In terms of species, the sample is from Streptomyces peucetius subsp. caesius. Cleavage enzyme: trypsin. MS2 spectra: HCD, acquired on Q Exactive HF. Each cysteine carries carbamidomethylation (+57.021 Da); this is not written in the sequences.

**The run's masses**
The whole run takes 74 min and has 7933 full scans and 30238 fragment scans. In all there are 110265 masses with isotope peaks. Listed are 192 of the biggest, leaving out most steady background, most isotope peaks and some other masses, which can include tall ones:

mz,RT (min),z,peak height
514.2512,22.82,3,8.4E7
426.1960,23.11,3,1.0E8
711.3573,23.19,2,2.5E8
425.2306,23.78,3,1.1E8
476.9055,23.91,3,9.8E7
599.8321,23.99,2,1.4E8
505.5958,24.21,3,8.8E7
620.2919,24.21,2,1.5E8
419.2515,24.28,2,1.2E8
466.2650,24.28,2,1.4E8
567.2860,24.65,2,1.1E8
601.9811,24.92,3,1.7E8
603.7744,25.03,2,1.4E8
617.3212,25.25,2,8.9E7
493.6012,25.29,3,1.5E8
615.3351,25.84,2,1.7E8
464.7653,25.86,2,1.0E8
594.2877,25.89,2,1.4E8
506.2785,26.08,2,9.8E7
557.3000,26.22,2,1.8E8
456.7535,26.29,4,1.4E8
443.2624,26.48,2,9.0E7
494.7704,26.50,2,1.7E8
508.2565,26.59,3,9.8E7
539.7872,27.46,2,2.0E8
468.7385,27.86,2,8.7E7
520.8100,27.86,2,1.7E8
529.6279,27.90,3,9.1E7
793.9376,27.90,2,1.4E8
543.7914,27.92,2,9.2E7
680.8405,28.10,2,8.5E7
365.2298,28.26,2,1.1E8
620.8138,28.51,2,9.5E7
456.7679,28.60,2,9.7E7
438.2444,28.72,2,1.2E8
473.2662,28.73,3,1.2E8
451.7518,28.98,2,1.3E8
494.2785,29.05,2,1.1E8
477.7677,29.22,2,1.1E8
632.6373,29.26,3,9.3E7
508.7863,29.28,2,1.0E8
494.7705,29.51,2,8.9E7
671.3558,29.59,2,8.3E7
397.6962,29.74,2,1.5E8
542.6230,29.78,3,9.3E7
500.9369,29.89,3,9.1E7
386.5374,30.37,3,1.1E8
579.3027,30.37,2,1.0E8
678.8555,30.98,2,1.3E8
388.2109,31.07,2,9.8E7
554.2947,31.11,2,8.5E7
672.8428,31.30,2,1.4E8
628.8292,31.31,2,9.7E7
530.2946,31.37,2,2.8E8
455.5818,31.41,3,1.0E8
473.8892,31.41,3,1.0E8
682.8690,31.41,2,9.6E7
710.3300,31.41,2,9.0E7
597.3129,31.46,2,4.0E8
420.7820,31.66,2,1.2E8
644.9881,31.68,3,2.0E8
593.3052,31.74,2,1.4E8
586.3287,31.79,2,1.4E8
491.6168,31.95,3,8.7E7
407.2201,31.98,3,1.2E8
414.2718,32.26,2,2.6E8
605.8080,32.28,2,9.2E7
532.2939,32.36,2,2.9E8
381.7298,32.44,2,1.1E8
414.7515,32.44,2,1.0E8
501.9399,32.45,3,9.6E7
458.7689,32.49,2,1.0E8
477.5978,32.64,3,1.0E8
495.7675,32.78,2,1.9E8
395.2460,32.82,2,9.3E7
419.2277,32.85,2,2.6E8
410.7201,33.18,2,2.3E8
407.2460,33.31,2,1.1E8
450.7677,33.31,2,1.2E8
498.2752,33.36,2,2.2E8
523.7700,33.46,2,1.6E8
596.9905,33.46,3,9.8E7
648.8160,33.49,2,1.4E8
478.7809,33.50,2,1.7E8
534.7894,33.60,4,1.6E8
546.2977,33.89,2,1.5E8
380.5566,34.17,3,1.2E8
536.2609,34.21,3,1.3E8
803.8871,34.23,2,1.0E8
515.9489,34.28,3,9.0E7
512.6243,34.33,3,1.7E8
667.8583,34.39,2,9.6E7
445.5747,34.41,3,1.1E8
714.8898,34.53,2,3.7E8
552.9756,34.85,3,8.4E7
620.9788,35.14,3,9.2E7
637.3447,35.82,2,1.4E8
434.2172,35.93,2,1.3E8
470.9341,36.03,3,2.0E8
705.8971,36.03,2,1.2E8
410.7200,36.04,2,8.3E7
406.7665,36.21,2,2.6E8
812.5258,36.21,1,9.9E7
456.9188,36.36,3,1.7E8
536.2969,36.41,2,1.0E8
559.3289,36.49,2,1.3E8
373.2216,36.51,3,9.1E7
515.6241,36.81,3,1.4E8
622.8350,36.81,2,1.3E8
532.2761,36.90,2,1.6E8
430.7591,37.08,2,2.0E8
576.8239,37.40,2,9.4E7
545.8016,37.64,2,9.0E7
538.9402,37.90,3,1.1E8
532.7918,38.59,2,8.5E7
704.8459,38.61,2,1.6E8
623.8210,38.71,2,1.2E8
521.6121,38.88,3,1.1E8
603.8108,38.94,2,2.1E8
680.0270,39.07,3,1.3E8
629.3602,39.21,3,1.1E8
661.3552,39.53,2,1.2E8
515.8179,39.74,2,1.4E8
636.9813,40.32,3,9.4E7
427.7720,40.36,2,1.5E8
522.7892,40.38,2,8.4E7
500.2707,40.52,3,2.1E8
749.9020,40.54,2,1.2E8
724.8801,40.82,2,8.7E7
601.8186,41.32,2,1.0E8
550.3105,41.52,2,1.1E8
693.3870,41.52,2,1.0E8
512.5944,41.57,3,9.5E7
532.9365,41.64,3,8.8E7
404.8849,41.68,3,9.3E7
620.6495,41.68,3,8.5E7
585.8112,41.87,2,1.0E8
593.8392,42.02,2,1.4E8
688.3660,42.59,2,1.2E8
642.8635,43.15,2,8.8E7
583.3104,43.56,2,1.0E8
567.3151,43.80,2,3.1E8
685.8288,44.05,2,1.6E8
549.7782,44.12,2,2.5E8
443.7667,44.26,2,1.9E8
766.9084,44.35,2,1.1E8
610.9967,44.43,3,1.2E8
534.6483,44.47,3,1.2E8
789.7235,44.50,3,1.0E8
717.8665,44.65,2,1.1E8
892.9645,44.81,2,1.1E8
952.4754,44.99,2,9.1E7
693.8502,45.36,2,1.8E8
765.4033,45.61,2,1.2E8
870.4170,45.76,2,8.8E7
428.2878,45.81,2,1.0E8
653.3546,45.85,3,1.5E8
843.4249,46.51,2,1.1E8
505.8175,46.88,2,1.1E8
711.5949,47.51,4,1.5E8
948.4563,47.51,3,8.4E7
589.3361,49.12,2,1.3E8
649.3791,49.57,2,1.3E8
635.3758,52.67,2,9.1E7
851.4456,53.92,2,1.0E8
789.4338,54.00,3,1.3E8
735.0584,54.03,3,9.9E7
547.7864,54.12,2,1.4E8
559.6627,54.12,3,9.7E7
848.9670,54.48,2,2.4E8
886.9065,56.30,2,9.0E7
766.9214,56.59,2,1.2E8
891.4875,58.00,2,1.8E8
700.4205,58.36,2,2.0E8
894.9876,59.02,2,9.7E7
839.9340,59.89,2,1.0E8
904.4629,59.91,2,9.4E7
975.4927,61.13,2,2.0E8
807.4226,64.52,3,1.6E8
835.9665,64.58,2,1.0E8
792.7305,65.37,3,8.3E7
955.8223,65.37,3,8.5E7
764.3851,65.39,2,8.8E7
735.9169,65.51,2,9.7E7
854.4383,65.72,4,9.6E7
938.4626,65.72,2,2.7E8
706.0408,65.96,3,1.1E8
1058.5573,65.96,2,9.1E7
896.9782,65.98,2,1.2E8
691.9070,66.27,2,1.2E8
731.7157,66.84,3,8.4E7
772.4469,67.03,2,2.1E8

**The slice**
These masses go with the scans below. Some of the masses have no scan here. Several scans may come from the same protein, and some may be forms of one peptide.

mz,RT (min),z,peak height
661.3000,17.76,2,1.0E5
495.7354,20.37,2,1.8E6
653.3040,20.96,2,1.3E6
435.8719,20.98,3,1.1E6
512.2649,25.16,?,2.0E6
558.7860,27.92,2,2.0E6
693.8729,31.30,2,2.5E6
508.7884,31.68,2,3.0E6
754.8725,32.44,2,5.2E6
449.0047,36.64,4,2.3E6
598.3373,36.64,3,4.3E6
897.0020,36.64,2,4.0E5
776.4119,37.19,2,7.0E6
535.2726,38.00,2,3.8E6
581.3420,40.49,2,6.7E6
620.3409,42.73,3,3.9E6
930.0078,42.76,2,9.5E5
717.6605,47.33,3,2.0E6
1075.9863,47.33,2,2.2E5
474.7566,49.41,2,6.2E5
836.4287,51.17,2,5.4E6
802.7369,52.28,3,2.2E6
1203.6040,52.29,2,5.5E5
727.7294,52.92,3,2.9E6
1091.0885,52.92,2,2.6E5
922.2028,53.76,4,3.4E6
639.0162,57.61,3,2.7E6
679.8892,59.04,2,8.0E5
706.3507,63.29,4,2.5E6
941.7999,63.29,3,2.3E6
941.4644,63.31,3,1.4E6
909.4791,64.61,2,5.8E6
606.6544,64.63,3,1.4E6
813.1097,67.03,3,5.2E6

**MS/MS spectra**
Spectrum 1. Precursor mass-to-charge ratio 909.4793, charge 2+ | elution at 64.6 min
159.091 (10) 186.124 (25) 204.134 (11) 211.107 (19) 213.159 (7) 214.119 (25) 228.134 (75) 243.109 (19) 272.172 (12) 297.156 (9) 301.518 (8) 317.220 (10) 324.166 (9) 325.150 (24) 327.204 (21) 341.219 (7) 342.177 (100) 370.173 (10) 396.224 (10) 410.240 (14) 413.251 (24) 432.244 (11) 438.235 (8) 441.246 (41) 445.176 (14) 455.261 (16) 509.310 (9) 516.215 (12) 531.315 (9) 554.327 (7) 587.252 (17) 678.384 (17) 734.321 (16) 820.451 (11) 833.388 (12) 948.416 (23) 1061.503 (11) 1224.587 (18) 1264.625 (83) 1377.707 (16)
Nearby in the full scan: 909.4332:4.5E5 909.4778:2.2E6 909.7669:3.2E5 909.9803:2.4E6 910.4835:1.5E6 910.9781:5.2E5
Peak assignments: 186.124 y2-H2O; 204.134 y2; 211.107 b2-NH3; 213.159 internal VL; 214.119 internal NV; 228.134 b2; 243.109 internal QN; 317.220 y3; 324.166 b3-H2O; 325.150 b3-NH3; 327.204 internal NVL; 342.177 b3; 413.251 a4; 432.244 y4; 441.246 b4; 445.176 internal PSME; 455.261 internal QNVL; 516.215 internal PSMEA; 531.315 y5; 554.327 b5; 587.252 internal PSMEAA; 678.384 y6; 820.451 y8; 1264.625 y12; 1377.707 y13
Peptide matches:
* VQNVLPSMEAAFVDIGK, 0.99

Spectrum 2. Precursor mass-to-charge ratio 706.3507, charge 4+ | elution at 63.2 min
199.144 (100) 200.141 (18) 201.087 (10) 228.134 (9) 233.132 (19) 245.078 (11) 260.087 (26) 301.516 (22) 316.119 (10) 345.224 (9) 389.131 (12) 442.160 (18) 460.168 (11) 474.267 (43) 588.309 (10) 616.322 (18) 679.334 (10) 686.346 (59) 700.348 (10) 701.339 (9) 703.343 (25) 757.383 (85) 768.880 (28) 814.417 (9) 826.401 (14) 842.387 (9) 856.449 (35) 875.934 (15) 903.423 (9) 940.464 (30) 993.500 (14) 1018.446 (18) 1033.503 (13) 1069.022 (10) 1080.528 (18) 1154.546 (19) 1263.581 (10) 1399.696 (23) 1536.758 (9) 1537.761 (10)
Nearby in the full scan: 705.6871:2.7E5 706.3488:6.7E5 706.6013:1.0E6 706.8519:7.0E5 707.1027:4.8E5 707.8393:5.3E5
Peak assignments: 199.144 b2; 201.087 internal EA; 245.078 internal DE; 260.087 internal SGD; 389.131 internal SGDE; 474.267 y4; 686.346 b7; 700.348 y13++; 703.343 b13-H2O++; 757.383 b8; 768.880 y14++; 842.387 y23+++; 856.449 y8; 875.934 y16++; 940.464 y17++; 993.500 y9; 1033.503 b19++; 1069.022 b20++; 1080.528 y10; 1399.696 y13; 1536.758 y14; 1537.761 y14 M+1
Peptide matches:
* VVVSGDEAWETIHGYVSHVAPDLADR, 0.99

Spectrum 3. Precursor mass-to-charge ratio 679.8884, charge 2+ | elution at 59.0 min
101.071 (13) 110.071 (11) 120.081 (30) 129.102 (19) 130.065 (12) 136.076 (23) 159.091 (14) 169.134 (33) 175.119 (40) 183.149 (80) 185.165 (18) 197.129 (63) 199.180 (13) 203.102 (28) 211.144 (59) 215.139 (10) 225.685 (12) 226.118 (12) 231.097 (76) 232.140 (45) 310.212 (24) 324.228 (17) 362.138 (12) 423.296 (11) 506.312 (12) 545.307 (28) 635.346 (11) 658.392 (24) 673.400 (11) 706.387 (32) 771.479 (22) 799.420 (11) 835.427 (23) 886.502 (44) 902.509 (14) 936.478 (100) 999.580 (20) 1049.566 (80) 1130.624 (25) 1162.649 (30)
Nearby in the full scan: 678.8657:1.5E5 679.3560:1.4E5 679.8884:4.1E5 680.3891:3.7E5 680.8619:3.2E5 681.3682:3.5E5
Peak assignments: 120.081 Imm-F; 169.134 a2; 175.119 y1; 183.149 internal PI-CO; 197.129 b2; 211.144 internal PI; 215.139 internal IT; 310.212 b3; 324.228 internal PII; 423.296 b4; 506.312 y4; 635.346 y5; 706.387 y6; 835.427 y7; 936.478 y8; 1049.566 y9; 1162.649 y10
Peptide matches:
* VPIITEAEFLAR, 0.99
Apparently also in the isolation window: TEMLDLIVVDGR, 2+, precursor 680.86. Ions: 231.097 b2; 232.140 y2; 362.138 b3; 545.307 y5; 658.392 y6; 886.502 y8; 999.580 y9; 1130.624 y10

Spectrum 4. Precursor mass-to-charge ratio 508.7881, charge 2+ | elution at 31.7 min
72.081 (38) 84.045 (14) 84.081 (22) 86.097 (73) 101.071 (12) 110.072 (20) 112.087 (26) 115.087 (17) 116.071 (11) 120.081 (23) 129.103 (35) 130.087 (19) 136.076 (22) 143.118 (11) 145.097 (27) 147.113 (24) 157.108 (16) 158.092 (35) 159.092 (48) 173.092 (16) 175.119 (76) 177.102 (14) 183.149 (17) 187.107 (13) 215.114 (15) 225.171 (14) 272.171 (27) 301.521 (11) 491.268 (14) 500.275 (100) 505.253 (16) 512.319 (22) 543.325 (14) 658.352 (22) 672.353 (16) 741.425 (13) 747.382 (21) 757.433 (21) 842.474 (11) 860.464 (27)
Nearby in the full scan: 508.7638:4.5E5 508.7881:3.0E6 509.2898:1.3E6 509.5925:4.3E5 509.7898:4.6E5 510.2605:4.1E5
Peak assignments: 84.045 Imm-E-H2O; 86.097 Imm-L/I; 112.087 Imm-R-NH3; 157.108 y1-H2O; 158.092 y1-NH3; 175.119 y1; 215.114 y2-NH3; 500.275 p-NH3++; 505.253 y4; 512.319 b4; 672.353 b5; 747.382 y6; 860.464 y7
Peptide matches:
* RLLECLGR, 0.99

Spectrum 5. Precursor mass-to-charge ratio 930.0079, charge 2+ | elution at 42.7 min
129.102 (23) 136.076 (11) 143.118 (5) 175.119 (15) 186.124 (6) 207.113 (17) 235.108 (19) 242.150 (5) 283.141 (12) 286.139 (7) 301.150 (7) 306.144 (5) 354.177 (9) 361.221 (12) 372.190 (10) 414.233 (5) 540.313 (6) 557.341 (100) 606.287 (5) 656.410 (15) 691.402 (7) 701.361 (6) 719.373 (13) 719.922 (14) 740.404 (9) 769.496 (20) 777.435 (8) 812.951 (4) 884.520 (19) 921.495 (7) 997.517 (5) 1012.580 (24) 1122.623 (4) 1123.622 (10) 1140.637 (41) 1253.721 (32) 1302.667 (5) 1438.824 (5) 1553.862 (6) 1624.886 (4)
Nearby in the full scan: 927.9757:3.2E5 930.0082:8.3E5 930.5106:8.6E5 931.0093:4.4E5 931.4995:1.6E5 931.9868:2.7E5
Peak assignments: 136.076 Imm-Y; 175.119 y1; 186.124 internal GK; 207.113 a2; 235.108 b2; 242.150 internal IQ; 301.150 internal DGK; 306.144 b3; 361.221 y3; 372.190 internal ADGK; 414.233 internal DGKI; 540.313 y5-NH3; 557.341 y5; 606.287 b6; 656.410 y6; 701.361 b7-H2O; 719.373 b7; 719.922 y13++; 769.496 y7; 777.435 y14++; 812.951 y15++; 884.520 y8; 921.495 p-NH3++; 1012.580 y9; 1122.623 y10-H2O; 1123.622 y10-NH3; 1140.637 y10; 1253.721 y11; 1302.667 b12; 1438.824 y13; 1553.862 y14; 1624.886 y15
Peptide matches:
* AYADGKIQQDLVPVSVR, 0.99

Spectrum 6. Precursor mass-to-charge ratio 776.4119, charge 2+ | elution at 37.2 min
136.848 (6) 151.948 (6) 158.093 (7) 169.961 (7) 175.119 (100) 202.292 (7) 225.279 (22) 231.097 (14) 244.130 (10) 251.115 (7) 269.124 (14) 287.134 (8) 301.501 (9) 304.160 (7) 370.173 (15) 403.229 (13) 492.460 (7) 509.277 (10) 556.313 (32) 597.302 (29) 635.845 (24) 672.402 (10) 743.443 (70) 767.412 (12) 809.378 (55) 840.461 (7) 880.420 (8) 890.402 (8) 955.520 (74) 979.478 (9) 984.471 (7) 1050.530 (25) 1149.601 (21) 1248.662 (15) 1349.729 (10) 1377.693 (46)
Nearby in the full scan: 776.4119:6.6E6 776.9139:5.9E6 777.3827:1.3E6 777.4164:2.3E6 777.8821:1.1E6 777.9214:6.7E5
Peak assignments: 158.093 y1-NH3; 175.119 y1; 231.097 internal TE; 287.134 y2-NH3; 304.160 y2; 403.229 y3; 556.313 y10++; 597.302 b5; 672.402 y6; 743.443 y7; 767.412 p-H2O++; 809.378 b7; 840.461 y8-H2O; 880.420 b8; 955.520 y9; 979.478 b9; 1050.530 b10; 1149.601 b11; 1248.662 b12; 1377.693 b13
Peptide matches:
* [Gln->pyro-Glu]-QVTERPDAVAVVER, 0.99

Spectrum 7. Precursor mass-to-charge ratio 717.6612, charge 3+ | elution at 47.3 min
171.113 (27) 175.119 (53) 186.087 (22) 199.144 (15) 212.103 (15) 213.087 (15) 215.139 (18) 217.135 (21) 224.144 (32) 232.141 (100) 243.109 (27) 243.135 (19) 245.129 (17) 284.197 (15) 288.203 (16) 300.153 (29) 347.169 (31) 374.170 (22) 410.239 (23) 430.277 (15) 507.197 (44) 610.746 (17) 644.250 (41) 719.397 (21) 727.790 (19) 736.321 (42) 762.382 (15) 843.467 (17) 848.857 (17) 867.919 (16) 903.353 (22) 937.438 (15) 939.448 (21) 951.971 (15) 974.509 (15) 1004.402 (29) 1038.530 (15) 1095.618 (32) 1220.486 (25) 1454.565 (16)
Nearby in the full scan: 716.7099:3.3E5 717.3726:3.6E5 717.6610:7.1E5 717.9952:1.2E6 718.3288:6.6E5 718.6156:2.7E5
Peak assignments: 171.113 internal GL; 175.119 y1; 186.087 internal GQ; 215.139 internal LE-CO; 232.141 y2; 243.109 internal GQG; 243.135 internal LE; 284.197 internal GLL; 347.169 y3; 507.197 y4; 610.746 y10++; 644.250 y5; 727.790 y12++; 848.857 y14++; 903.353 y7; 1004.402 y8; 1220.486 y10; 1454.565 y12
Peptide matches:
* VGQGLLESFSETCVHCN[Deamidated]GR, 0.99

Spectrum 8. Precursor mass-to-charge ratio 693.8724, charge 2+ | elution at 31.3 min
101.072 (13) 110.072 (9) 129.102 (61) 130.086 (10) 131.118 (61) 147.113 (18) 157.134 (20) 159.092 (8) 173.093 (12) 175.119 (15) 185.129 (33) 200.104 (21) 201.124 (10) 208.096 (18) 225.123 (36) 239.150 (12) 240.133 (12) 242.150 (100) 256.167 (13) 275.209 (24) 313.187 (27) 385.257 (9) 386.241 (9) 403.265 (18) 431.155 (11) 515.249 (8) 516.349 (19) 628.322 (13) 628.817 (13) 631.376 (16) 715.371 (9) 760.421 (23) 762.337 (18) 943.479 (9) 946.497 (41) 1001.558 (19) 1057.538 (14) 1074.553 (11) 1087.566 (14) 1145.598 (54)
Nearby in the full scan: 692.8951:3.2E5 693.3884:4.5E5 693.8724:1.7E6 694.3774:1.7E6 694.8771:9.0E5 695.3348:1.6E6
Peak assignments: 101.072 Imm-Q; 129.102 y1-H2O; 130.086 y1-NH3; 147.113 y1; 159.092 Imm-W; 200.104 internal QA; 225.123 b2-NH3; 242.150 b2; 275.209 y2; 313.187 b3; 385.257 y3-H2O; 386.241 y3-NH3; 403.265 y3; 431.155 internal WED; 516.349 y4; 628.322 y10-H2O++; 628.817 y10-NH3++; 631.376 y5; 760.421 y6; 946.497 y7; 1057.538 y8-NH3; 1074.553 y8; 1145.598 y9
Peptide matches:
* LQAQWEDIQKK, 0.99

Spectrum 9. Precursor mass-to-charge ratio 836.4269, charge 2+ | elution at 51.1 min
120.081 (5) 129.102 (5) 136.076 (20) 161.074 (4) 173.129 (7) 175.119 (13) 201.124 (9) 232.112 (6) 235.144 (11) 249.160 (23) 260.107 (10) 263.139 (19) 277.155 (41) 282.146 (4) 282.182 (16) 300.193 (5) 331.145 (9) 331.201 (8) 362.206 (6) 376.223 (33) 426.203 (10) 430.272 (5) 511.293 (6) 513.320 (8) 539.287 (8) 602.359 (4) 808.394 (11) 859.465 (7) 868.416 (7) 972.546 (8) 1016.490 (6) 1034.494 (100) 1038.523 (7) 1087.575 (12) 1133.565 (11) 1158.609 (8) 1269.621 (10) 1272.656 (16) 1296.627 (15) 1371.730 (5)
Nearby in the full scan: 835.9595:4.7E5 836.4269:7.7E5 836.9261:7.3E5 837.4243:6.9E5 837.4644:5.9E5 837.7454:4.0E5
Peak assignments: 136.076 Imm-Y; 173.129 internal IS-CO; 175.119 y1; 201.124 internal IS; 235.144 internal VY-CO; 249.160 a2; 263.139 internal VY; 277.155 b2; 362.206 internal VYV; 376.223 b3; 511.293 a4; 539.287 b4; 808.394 y8; 1016.490 y10-H2O; 1034.494 y10; 1133.565 y11; 1296.627 y12
Peptide matches:
* YLVYVPEGSMTGISR, 0.90

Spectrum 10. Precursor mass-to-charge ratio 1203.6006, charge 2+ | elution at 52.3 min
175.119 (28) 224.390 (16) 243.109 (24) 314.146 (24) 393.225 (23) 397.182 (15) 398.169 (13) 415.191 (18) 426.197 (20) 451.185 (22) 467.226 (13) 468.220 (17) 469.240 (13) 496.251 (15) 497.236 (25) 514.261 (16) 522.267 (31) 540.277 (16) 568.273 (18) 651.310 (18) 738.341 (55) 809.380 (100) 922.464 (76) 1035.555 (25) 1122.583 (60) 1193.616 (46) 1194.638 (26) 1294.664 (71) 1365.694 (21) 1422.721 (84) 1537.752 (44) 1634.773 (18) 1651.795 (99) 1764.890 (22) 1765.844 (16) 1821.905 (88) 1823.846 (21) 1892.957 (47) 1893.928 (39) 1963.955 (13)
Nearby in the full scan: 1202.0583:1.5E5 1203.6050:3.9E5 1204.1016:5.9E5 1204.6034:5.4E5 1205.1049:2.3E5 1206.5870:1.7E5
Peak assignments: 175.119 y1; 243.109 internal AGN; 314.146 internal AGNA; 393.225 y3; 426.197 b5-NH3; 496.251 b6-H2O; 497.236 b6-NH3; 514.261 b6; 522.267 y4; 568.273 b7-NH3; 651.310 y5; 738.341 y6; 809.380 y7; 922.464 y8; 1035.555 y9; 1122.583 y10; 1193.616 y11; 1294.664 y12; 1365.694 y13; 1422.721 y14; 1537.752 y15; 1634.773 y16-NH3; 1651.795 y16; 1764.890 y17; 1821.905 y18
Peptide matches:
* VTAGNAAGLNDGATASIIASEEFAR, 0.99

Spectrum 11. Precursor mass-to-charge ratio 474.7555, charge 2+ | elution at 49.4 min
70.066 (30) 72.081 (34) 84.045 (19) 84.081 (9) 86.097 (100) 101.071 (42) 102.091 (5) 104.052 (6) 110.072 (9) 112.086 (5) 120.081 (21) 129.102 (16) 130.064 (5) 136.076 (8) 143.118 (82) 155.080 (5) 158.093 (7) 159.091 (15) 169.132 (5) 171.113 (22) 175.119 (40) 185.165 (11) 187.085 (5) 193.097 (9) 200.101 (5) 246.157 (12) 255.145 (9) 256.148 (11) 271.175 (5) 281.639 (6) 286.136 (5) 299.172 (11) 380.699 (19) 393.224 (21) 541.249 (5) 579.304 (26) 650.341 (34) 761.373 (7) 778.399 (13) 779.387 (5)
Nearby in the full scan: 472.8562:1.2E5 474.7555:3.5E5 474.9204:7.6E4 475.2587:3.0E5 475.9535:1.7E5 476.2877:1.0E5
Peak assignments: 84.045 Imm-Q-NH3; 86.097 Imm-L/I; 101.071 Imm-Q; 112.086 Imm-R-NH3; 120.081 Imm-F; 143.118 a2; 158.093 y1-NH3; 159.091 Imm-W; 171.113 b2; 175.119 y1; 200.101 internal QA; 246.157 y2; 271.175 a3; 281.639 y4-NH3++; 299.172 b3; 393.224 y3; 579.304 y4; 650.341 y5; 761.373 y6-NH3; 778.399 y6
Peptide matches:
* GLQAWFAR, 0.99

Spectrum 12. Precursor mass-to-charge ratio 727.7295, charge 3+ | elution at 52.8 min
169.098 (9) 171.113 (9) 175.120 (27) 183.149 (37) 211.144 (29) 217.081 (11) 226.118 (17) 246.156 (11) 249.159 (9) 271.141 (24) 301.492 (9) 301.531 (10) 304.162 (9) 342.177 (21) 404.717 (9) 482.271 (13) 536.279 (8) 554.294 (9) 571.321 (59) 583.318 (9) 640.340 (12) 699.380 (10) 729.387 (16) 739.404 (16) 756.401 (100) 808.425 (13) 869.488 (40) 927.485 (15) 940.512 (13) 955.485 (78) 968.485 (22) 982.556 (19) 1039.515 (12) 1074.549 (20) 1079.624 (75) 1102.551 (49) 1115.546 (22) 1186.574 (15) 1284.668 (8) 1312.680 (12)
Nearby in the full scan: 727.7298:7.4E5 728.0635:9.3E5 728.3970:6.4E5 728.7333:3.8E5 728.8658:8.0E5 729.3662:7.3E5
Peak assignments: 169.098 internal PA; 171.113 internal LG; 175.120 y1; 183.149 internal PL-CO; 211.144 internal PL; 217.081 internal SE; 226.118 internal QP; 304.162 y2; 404.717 b8-H2O++; 482.271 b4; 554.294 y5-NH3; 571.321 y5; 583.318 b5; 640.340 b6; 699.380 y6; 739.404 b7; 756.401 y7; 808.425 b8-H2O; 869.488 y8; 927.485 a9; 955.485 b9; 982.556 y9; 1079.624 y10; 1102.551 b10; 1312.680 b12
Peptide matches:
* REPVTGVSEFPLLGQPAVER, 0.99

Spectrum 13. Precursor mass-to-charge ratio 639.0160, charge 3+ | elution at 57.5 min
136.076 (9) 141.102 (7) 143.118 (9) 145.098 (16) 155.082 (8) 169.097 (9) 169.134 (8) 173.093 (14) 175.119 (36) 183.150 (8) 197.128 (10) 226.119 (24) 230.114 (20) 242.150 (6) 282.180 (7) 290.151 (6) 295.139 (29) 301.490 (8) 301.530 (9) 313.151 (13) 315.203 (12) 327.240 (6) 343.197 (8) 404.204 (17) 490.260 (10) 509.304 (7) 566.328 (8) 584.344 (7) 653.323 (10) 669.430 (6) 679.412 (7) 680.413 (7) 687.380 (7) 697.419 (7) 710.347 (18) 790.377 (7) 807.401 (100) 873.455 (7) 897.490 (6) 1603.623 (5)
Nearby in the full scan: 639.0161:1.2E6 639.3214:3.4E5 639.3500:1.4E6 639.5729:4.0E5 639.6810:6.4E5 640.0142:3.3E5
Peak assignments: 136.076 Imm-Y; 145.098 a2; 155.082 b2-H2O; 169.134 internal VP-CO; 173.093 b2; 175.119 y1; 197.128 internal VP; 226.119 internal PQ; 230.114 b3; 242.150 internal AGI; 295.139 internal PQS-H2O; 313.151 internal PQS; 315.203 a4; 343.197 b4; 404.204 y7++; 490.260 y4; 509.304 b6-H2O; 566.328 b7-H2O; 584.344 b7; 653.323 y5; 669.430 a8; 679.412 b8-H2O; 697.419 b8; 710.347 y6; 790.377 y7-NH3; 807.401 y7
Peptide matches:
* TAGILAGLPQSVPGYSIDR, 0.99

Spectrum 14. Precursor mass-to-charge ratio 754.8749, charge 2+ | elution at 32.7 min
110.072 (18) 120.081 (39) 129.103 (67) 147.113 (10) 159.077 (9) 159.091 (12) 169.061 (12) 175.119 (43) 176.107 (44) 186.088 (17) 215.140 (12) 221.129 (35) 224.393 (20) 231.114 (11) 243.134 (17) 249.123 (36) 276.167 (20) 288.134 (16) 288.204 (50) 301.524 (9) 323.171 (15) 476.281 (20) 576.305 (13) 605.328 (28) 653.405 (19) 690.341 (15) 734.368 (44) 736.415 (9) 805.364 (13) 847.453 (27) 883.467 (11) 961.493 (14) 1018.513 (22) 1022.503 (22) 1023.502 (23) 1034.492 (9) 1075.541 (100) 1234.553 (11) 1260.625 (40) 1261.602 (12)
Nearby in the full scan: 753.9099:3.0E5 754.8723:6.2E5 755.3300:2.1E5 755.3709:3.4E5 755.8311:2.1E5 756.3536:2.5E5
Peak assignments: 120.081 Imm-F; 159.077 internal TG; 175.119 y1; 186.088 internal GQ; 215.140 internal LE-CO; 221.129 a2; 231.114 b2-H2O; 243.134 internal LE; 249.123 b2; 276.167 y2; 288.134 b3-H2O; 476.281 y4; 605.328 y5; 734.368 y6; 847.453 y7; 961.493 y8; 1018.513 y9; 1075.541 y10; 1260.625 y12
Peptide matches:
* FTGQGGNLEETVTR, 0.99

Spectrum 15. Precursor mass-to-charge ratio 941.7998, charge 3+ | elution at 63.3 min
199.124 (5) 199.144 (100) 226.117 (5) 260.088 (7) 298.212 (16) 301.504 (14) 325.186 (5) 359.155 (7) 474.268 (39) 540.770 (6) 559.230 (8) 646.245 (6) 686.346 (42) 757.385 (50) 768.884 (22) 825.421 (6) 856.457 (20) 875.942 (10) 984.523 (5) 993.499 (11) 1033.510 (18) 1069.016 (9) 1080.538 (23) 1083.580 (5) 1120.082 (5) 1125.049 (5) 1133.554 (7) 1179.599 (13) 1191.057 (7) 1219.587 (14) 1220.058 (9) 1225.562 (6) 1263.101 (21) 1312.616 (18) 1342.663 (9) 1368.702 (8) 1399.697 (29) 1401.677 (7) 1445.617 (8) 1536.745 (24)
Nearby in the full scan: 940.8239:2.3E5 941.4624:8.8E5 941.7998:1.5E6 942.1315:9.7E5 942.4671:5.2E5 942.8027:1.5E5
Peak assignments: 199.144 b2; 260.088 internal SGD; 298.212 b3; 359.155 internal VSGD; 474.268 y4; 540.770 y10++; 686.346 b7; 757.385 b8; 768.884 y14++; 825.421 y15++; 856.457 y8; 875.942 y16++; 993.499 y9; 1033.510 b19++; 1069.016 b20++; 1080.538 y10; 1125.049 y20-NH3++; 1133.554 y20++; 1179.599 y11; 1191.057 y21++; 1219.587 y22++; 1263.101 y23++; 1312.616 y24++; 1342.663 y12; 1399.697 y13; 1536.745 y14
Peptide matches:
* VVVSGDEAWETIHGYVSHVAPDLADR isolated at M+1, 0.99

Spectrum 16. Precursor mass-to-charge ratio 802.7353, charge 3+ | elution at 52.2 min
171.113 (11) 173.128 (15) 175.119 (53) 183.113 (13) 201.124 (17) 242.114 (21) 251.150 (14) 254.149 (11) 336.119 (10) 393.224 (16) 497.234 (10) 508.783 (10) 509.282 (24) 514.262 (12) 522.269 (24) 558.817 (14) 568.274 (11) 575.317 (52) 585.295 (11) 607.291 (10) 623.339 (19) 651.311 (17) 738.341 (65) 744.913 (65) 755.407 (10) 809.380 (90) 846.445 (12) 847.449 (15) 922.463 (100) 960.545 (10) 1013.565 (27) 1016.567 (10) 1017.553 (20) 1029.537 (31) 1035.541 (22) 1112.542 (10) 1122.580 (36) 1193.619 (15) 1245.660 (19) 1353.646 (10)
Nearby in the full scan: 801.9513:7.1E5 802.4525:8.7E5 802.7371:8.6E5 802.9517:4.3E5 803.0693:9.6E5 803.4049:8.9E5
The same neutral mass as scan 10, at another charge and at about the same time. Shared peaks include that scan's y4, y5, y6, y7, y8, y9, y10 and y11.
Peak assignments: 171.113 internal GL; 173.128 a2; 175.119 y1; 183.113 b2-H2O; 201.124 b2; 254.149 b3-H2O; 393.224 y3; 497.234 b6-NH3; 514.262 b6; 522.269 y4; 568.274 b7-NH3; 585.295 b7; 651.311 y5; 738.341 y6; 755.407 b9; 809.380 y7; 922.463 y8; 1035.541 y9; 1112.542 b13; 1122.580 y10; 1193.619 y11; 1353.646 b16-H2O
Peptide matches:
* VTAGNAAGLNDGATASIIASEEFAR, 0.99

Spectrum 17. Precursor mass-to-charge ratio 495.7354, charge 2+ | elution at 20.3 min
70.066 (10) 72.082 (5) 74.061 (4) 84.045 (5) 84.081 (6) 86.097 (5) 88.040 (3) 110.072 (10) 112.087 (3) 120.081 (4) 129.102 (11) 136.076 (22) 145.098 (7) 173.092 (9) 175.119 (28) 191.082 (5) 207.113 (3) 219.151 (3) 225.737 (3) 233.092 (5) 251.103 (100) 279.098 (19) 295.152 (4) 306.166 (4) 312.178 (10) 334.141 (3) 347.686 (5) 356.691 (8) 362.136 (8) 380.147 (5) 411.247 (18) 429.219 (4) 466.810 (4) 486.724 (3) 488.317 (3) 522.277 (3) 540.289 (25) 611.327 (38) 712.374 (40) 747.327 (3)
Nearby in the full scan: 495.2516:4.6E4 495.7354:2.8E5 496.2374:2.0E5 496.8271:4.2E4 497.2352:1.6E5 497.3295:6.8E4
Peak assignments: 72.082 Imm-V; 74.061 Imm-T; 84.045 Imm-E-H2O; 88.040 a1; 110.072 Imm-H; 112.087 Imm-R-NH3; 136.076 Imm-Y; 145.098 internal TA-CO; 173.092 internal TA; 175.119 y1; 251.103 a2; 279.098 b2; 295.152 y2-NH3; 306.166 y5++; 312.178 y2; 347.686 y6-H2O++; 356.691 y6++; 362.136 b3-H2O; 380.147 b3; 411.247 y3; 429.219 y7-H2O++; 522.277 y4-H2O; 540.289 y4; 611.327 y5; 712.374 y6
Peptide matches:
* DYTAEVHR, 0.99

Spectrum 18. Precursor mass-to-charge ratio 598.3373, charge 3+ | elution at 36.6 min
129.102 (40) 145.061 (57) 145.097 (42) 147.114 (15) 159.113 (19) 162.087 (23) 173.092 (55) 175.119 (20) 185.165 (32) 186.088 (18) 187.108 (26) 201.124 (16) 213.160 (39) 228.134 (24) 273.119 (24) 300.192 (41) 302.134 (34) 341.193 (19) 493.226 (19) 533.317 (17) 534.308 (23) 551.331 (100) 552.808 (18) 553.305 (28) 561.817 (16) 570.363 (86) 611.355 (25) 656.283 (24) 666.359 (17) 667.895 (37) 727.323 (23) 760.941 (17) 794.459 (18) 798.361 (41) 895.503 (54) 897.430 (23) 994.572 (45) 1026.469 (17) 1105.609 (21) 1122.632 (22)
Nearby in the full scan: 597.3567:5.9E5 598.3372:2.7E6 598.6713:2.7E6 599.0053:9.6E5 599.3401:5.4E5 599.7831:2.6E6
Peak assignments: 129.102 y1-H2O; 145.061 b2; 147.114 y1; 159.113 internal SV-CO; 185.165 internal VL-CO; 186.088 internal GQ; 187.108 internal SV; 201.124 internal VT; 213.160 internal VL; 228.134 internal VQ; 273.119 b3; 300.192 internal SVL; 341.193 y3; 534.308 y5-NH3; 551.331 y5; 552.808 y10-H2O++; 553.305 y10-NH3++; 561.817 y10++; 611.355 y11++; 666.359 y6; 667.895 y12++; 760.941 y14++; 794.459 y7; 895.503 y8; 994.572 y9; 1105.609 y10-NH3; 1122.632 y10
Peptide matches:
* SGQSVLVQVTKDPIGHK, 0.99

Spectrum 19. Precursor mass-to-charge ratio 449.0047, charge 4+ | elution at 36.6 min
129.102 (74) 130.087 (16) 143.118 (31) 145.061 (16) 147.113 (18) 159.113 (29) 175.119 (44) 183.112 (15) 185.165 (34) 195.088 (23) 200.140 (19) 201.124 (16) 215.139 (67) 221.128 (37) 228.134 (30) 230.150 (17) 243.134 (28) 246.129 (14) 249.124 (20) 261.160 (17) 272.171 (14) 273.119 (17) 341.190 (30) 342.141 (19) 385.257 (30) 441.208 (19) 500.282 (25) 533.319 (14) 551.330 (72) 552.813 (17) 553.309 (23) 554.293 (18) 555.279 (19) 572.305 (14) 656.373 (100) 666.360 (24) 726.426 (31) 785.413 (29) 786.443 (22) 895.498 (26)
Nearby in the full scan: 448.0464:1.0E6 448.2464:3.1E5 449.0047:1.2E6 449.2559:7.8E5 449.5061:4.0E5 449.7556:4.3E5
Same neutral mass as scan 18, at another charge and at about the same time. Recurring here: scan 18's b2, b3, y1, y3, y5, y6 and y8.
Peak assignments: 129.102 y1-H2O; 130.087 y1-NH3; 145.061 b2; 147.113 y1; 273.119 b3; 341.190 y3; 342.141 b4-H2O; 441.208 b5-H2O; 551.330 y5; 552.813 y10-H2O++; 553.309 y10-NH3++; 554.293 b6-H2O; 555.279 b6-NH3; 572.305 b6; 666.360 y6; 895.498 y8
Peptide matches:
* SGQSVLVQVTKDPIGHK, 0.99

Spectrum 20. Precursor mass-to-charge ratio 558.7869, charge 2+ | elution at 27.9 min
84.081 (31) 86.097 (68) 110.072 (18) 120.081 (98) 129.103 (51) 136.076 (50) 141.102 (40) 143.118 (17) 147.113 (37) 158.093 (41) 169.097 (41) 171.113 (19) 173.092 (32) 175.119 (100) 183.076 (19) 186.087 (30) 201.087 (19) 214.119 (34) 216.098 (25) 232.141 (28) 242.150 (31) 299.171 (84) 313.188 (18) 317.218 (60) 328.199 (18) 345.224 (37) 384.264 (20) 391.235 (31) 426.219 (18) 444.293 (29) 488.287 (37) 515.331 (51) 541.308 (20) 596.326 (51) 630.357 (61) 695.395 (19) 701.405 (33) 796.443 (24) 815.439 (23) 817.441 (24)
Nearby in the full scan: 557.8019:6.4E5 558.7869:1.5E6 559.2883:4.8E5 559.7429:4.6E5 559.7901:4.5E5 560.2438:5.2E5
Peak assignments: 86.097 Imm-L/I; 158.093 y1-NH3; 173.092 a2; 175.119 y1; 183.076 b2-H2O; 201.087 b2; 232.141 y2; 328.199 y3-NH3; 345.224 y3; 444.293 y4; 515.331 y5; 630.357 y6; 815.439 y8
Peptide matches:
* EATNADAVLGR, 0.99

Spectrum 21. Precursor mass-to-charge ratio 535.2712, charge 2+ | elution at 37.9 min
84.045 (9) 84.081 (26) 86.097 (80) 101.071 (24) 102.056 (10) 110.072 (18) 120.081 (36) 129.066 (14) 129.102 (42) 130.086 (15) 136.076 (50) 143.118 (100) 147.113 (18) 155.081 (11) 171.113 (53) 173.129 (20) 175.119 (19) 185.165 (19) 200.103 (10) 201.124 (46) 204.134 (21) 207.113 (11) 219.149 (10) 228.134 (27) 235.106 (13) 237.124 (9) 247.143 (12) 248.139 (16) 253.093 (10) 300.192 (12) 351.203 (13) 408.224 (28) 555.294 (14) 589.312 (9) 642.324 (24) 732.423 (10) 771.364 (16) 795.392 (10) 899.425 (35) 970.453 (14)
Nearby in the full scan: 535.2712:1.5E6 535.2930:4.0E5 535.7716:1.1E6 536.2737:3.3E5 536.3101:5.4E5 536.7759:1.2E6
Peak assignments: 84.045 Imm-E-H2O; 84.081 Imm-K-NH3; 101.071 internal AG-CO; 102.056 Imm-E; 120.081 Imm-F; 129.066 internal AG; 129.102 y1-H2O; 130.086 y1-NH3; 143.118 a2; 147.113 y1; 171.113 b2; 200.103 internal AGA; 204.134 y2; 207.113 internal SF-CO; 228.134 b3; 235.106 internal SF; 351.203 y3; 408.224 y4; 555.294 y5; 642.324 y6; 771.364 y7; 899.425 y9; 970.453 y10
Peptide matches:
* VAGAESFGFGK, 0.99

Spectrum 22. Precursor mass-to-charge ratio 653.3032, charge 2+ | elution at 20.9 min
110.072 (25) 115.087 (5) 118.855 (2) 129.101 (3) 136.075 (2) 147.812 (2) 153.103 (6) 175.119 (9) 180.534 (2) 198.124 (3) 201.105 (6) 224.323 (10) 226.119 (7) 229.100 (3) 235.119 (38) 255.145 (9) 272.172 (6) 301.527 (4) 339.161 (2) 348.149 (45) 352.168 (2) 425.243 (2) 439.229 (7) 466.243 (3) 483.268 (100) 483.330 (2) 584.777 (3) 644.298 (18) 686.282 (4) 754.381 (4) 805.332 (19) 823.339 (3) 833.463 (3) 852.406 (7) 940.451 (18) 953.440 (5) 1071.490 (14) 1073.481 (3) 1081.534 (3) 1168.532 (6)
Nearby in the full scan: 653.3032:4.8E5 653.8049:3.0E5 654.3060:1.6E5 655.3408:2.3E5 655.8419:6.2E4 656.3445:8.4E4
Peak assignments: 110.072 Imm-H; 175.119 y1; 201.105 internal PM-CO; 229.100 internal PM; 235.119 b2; 255.145 y2-NH3; 272.172 y2; 348.149 b3-H2O; 466.243 y4-NH3; 483.268 y4; 584.777 y11++; 644.298 p-H2O++; 754.381 y7; 805.332 b8-H2O; 823.339 b8; 940.451 y9; 1071.490 y10; 1168.532 y11
Peptide matches:
* HPMGEGVDPNPR, 0.99

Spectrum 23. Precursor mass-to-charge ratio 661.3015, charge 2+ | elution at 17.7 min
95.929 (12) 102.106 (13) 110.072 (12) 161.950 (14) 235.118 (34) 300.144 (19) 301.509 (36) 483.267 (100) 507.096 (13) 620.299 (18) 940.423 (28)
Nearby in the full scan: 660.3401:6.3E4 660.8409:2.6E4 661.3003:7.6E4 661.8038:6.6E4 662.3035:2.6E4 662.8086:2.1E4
Peak assignments: 110.072 Imm-H; 235.118 b2; 483.267 y4
Peptide matches:
* HPM[Oxidation]GEGVDPNPR, 0.60

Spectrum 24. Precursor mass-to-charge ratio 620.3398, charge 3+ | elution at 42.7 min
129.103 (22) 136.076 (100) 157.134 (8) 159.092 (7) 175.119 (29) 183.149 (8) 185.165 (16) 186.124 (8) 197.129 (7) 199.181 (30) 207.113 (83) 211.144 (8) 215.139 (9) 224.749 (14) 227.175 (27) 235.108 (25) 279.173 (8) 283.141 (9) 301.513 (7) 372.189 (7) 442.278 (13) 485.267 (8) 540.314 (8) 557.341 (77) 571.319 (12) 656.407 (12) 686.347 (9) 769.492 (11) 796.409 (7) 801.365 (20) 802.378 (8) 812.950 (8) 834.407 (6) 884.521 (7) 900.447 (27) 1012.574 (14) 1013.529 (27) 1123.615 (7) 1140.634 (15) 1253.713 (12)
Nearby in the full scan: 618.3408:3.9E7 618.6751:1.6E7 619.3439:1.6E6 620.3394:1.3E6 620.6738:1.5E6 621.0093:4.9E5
Same neutral mass as scan 5, in a different charge state and at about the same time. Shared peaks include scan 5's y5, y6, y7, y8, y9, y10, y11 and y15++.
Peak assignments: 136.076 Imm-Y; 175.119 y1; 186.124 internal GK; 197.129 internal VP; 207.113 a2; 235.108 b2; 279.173 y5++; 372.189 internal ADGK; 442.278 y4-H2O; 540.314 y5-NH3; 557.341 y5; 656.407 y6; 769.492 y7; 812.950 y15++; 884.521 y8; 1012.574 y9; 1123.615 y10-NH3; 1140.634 y10; 1253.713 y11
Peptide matches:
* AYADGKIQQDLVPVSVR, 0.99

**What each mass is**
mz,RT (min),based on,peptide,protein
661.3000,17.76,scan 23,HPM[Oxidation]GEGVDPNPR (uncertain),"Acetyl-CoA C-acyltransferase (A0ABY6IDP4), if the peptide is right"
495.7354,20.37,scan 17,DYTAEVHR,-
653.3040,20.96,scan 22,HPMGEGVDPNPR,Acetyl-CoA C-acyltransferase (A0ABY6IDP4)
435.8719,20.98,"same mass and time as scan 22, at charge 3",HPMGEGVDPNPR,Acetyl-CoA C-acyltransferase (A0ABY6IDP4)
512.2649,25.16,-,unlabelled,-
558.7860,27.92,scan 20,EATNADAVLGR,-
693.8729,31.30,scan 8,LQAQWEDIQKK,Rne/Rng family ribonuclease (A0ABY6I5J3)
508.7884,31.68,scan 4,RLLECLGR,Rne/Rng family ribonuclease (A0ABY6I5J3)
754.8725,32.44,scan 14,FTGQGGNLEETVTR,Rne/Rng family ribonuclease (A0ABY6I5J3)
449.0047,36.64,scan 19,SGQSVLVQVTKDPIGHK,Rne/Rng family ribonuclease (A0ABY6I5J3)
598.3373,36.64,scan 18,SGQSVLVQVTKDPIGHK,Rne/Rng family ribonuclease (A0ABY6I5J3)
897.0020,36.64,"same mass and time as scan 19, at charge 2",SGQSVLVQVTKDPIGHK,Rne/Rng family ribonuclease (A0ABY6I5J3)
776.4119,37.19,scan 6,[Gln->pyro-Glu]-QVTERPDAVAVVER,-
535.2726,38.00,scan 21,VAGAESFGFGK,-
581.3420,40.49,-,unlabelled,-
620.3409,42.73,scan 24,AYADGKIQQDLVPVSVR,Acetyl-CoA C-acyltransferase (A0ABY6IDP4)
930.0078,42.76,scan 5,AYADGKIQQDLVPVSVR,Acetyl-CoA C-acyltransferase (A0ABY6IDP4)
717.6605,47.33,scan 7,VGQGLLESFSETCVHCN[Deamidated]GR,Rne/Rng family ribonuclease (A0ABY6I5J3)
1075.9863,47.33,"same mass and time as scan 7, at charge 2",VGQGLLESFSETCVHCN[Deamidated]GR,Rne/Rng family ribonuclease (A0ABY6I5J3)
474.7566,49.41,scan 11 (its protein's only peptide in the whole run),GLQAWFAR,3'-5' exonuclease (A0ABY6I2B5) (rests on one peptide)
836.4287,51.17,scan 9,YLVYVPEGSMTGISR,Rne/Rng family ribonuclease (A0ABY6I5J3)
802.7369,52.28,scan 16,VTAGNAAGLNDGATASIIASEEFAR,Acetyl-CoA C-acyltransferase (A0ABY6IDP4)
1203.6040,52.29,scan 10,VTAGNAAGLNDGATASIIASEEFAR,Acetyl-CoA C-acyltransferase (A0ABY6IDP4)
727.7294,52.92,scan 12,REPVTGVSEFPLLGQPAVER,-
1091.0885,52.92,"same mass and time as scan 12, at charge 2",REPVTGVSEFPLLGQPAVER,-
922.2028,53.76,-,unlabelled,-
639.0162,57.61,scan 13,TAGILAGLPQSVPGYSIDR,Acetyl-CoA C-acyltransferase (A0ABY6IDP4)
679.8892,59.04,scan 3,VPIITEAEFLAR,Rne/Rng family ribonuclease (A0ABY6I5J3)
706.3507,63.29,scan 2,VVVSGDEAWETIHGYVSHVAPDLADR,Rne/Rng family ribonuclease (A0ABY6I5J3)
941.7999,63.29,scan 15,VVVSGDEAWETIHGYVSHVAPDLADR isolated at M+1,Rne/Rng family ribonuclease (A0ABY6I5J3)
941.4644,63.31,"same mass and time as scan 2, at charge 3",VVVSGDEAWETIHGYVSHVAPDLADR,Rne/Rng family ribonuclease (A0ABY6I5J3)
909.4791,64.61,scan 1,VQNVLPSMEAAFVDIGK,Rne/Rng family ribonuclease (A0ABY6I5J3)
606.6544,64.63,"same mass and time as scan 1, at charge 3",VQNVLPSMEAAFVDIGK,Rne/Rng family ribonuclease (A0ABY6I5J3)
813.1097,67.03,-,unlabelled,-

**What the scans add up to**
- Scans 1, 2, 3, 4, 7, 8, 9, 14, 15, 18 and 19: 9 peptides of Rne/Rng family ribonuclease (OGH68_11815, A0ABY6I5J3). These scans cover residues 650-661, 710-726, 757-773, 787-801, 846-856, 888-913, 967-980, 1021-1028 and 1051-1069 of its 1395 residues.
- Scans 5, 10, 13, 16, 22 and 24: 4 peptides of Acetyl-CoA C-acyltransferase (OGH68_29140, A0ABY6IDP4). These scans cover residues 76-94, 129-140, 187-203 and 245-269 of its 408 residues. Scan 23 may belong here too.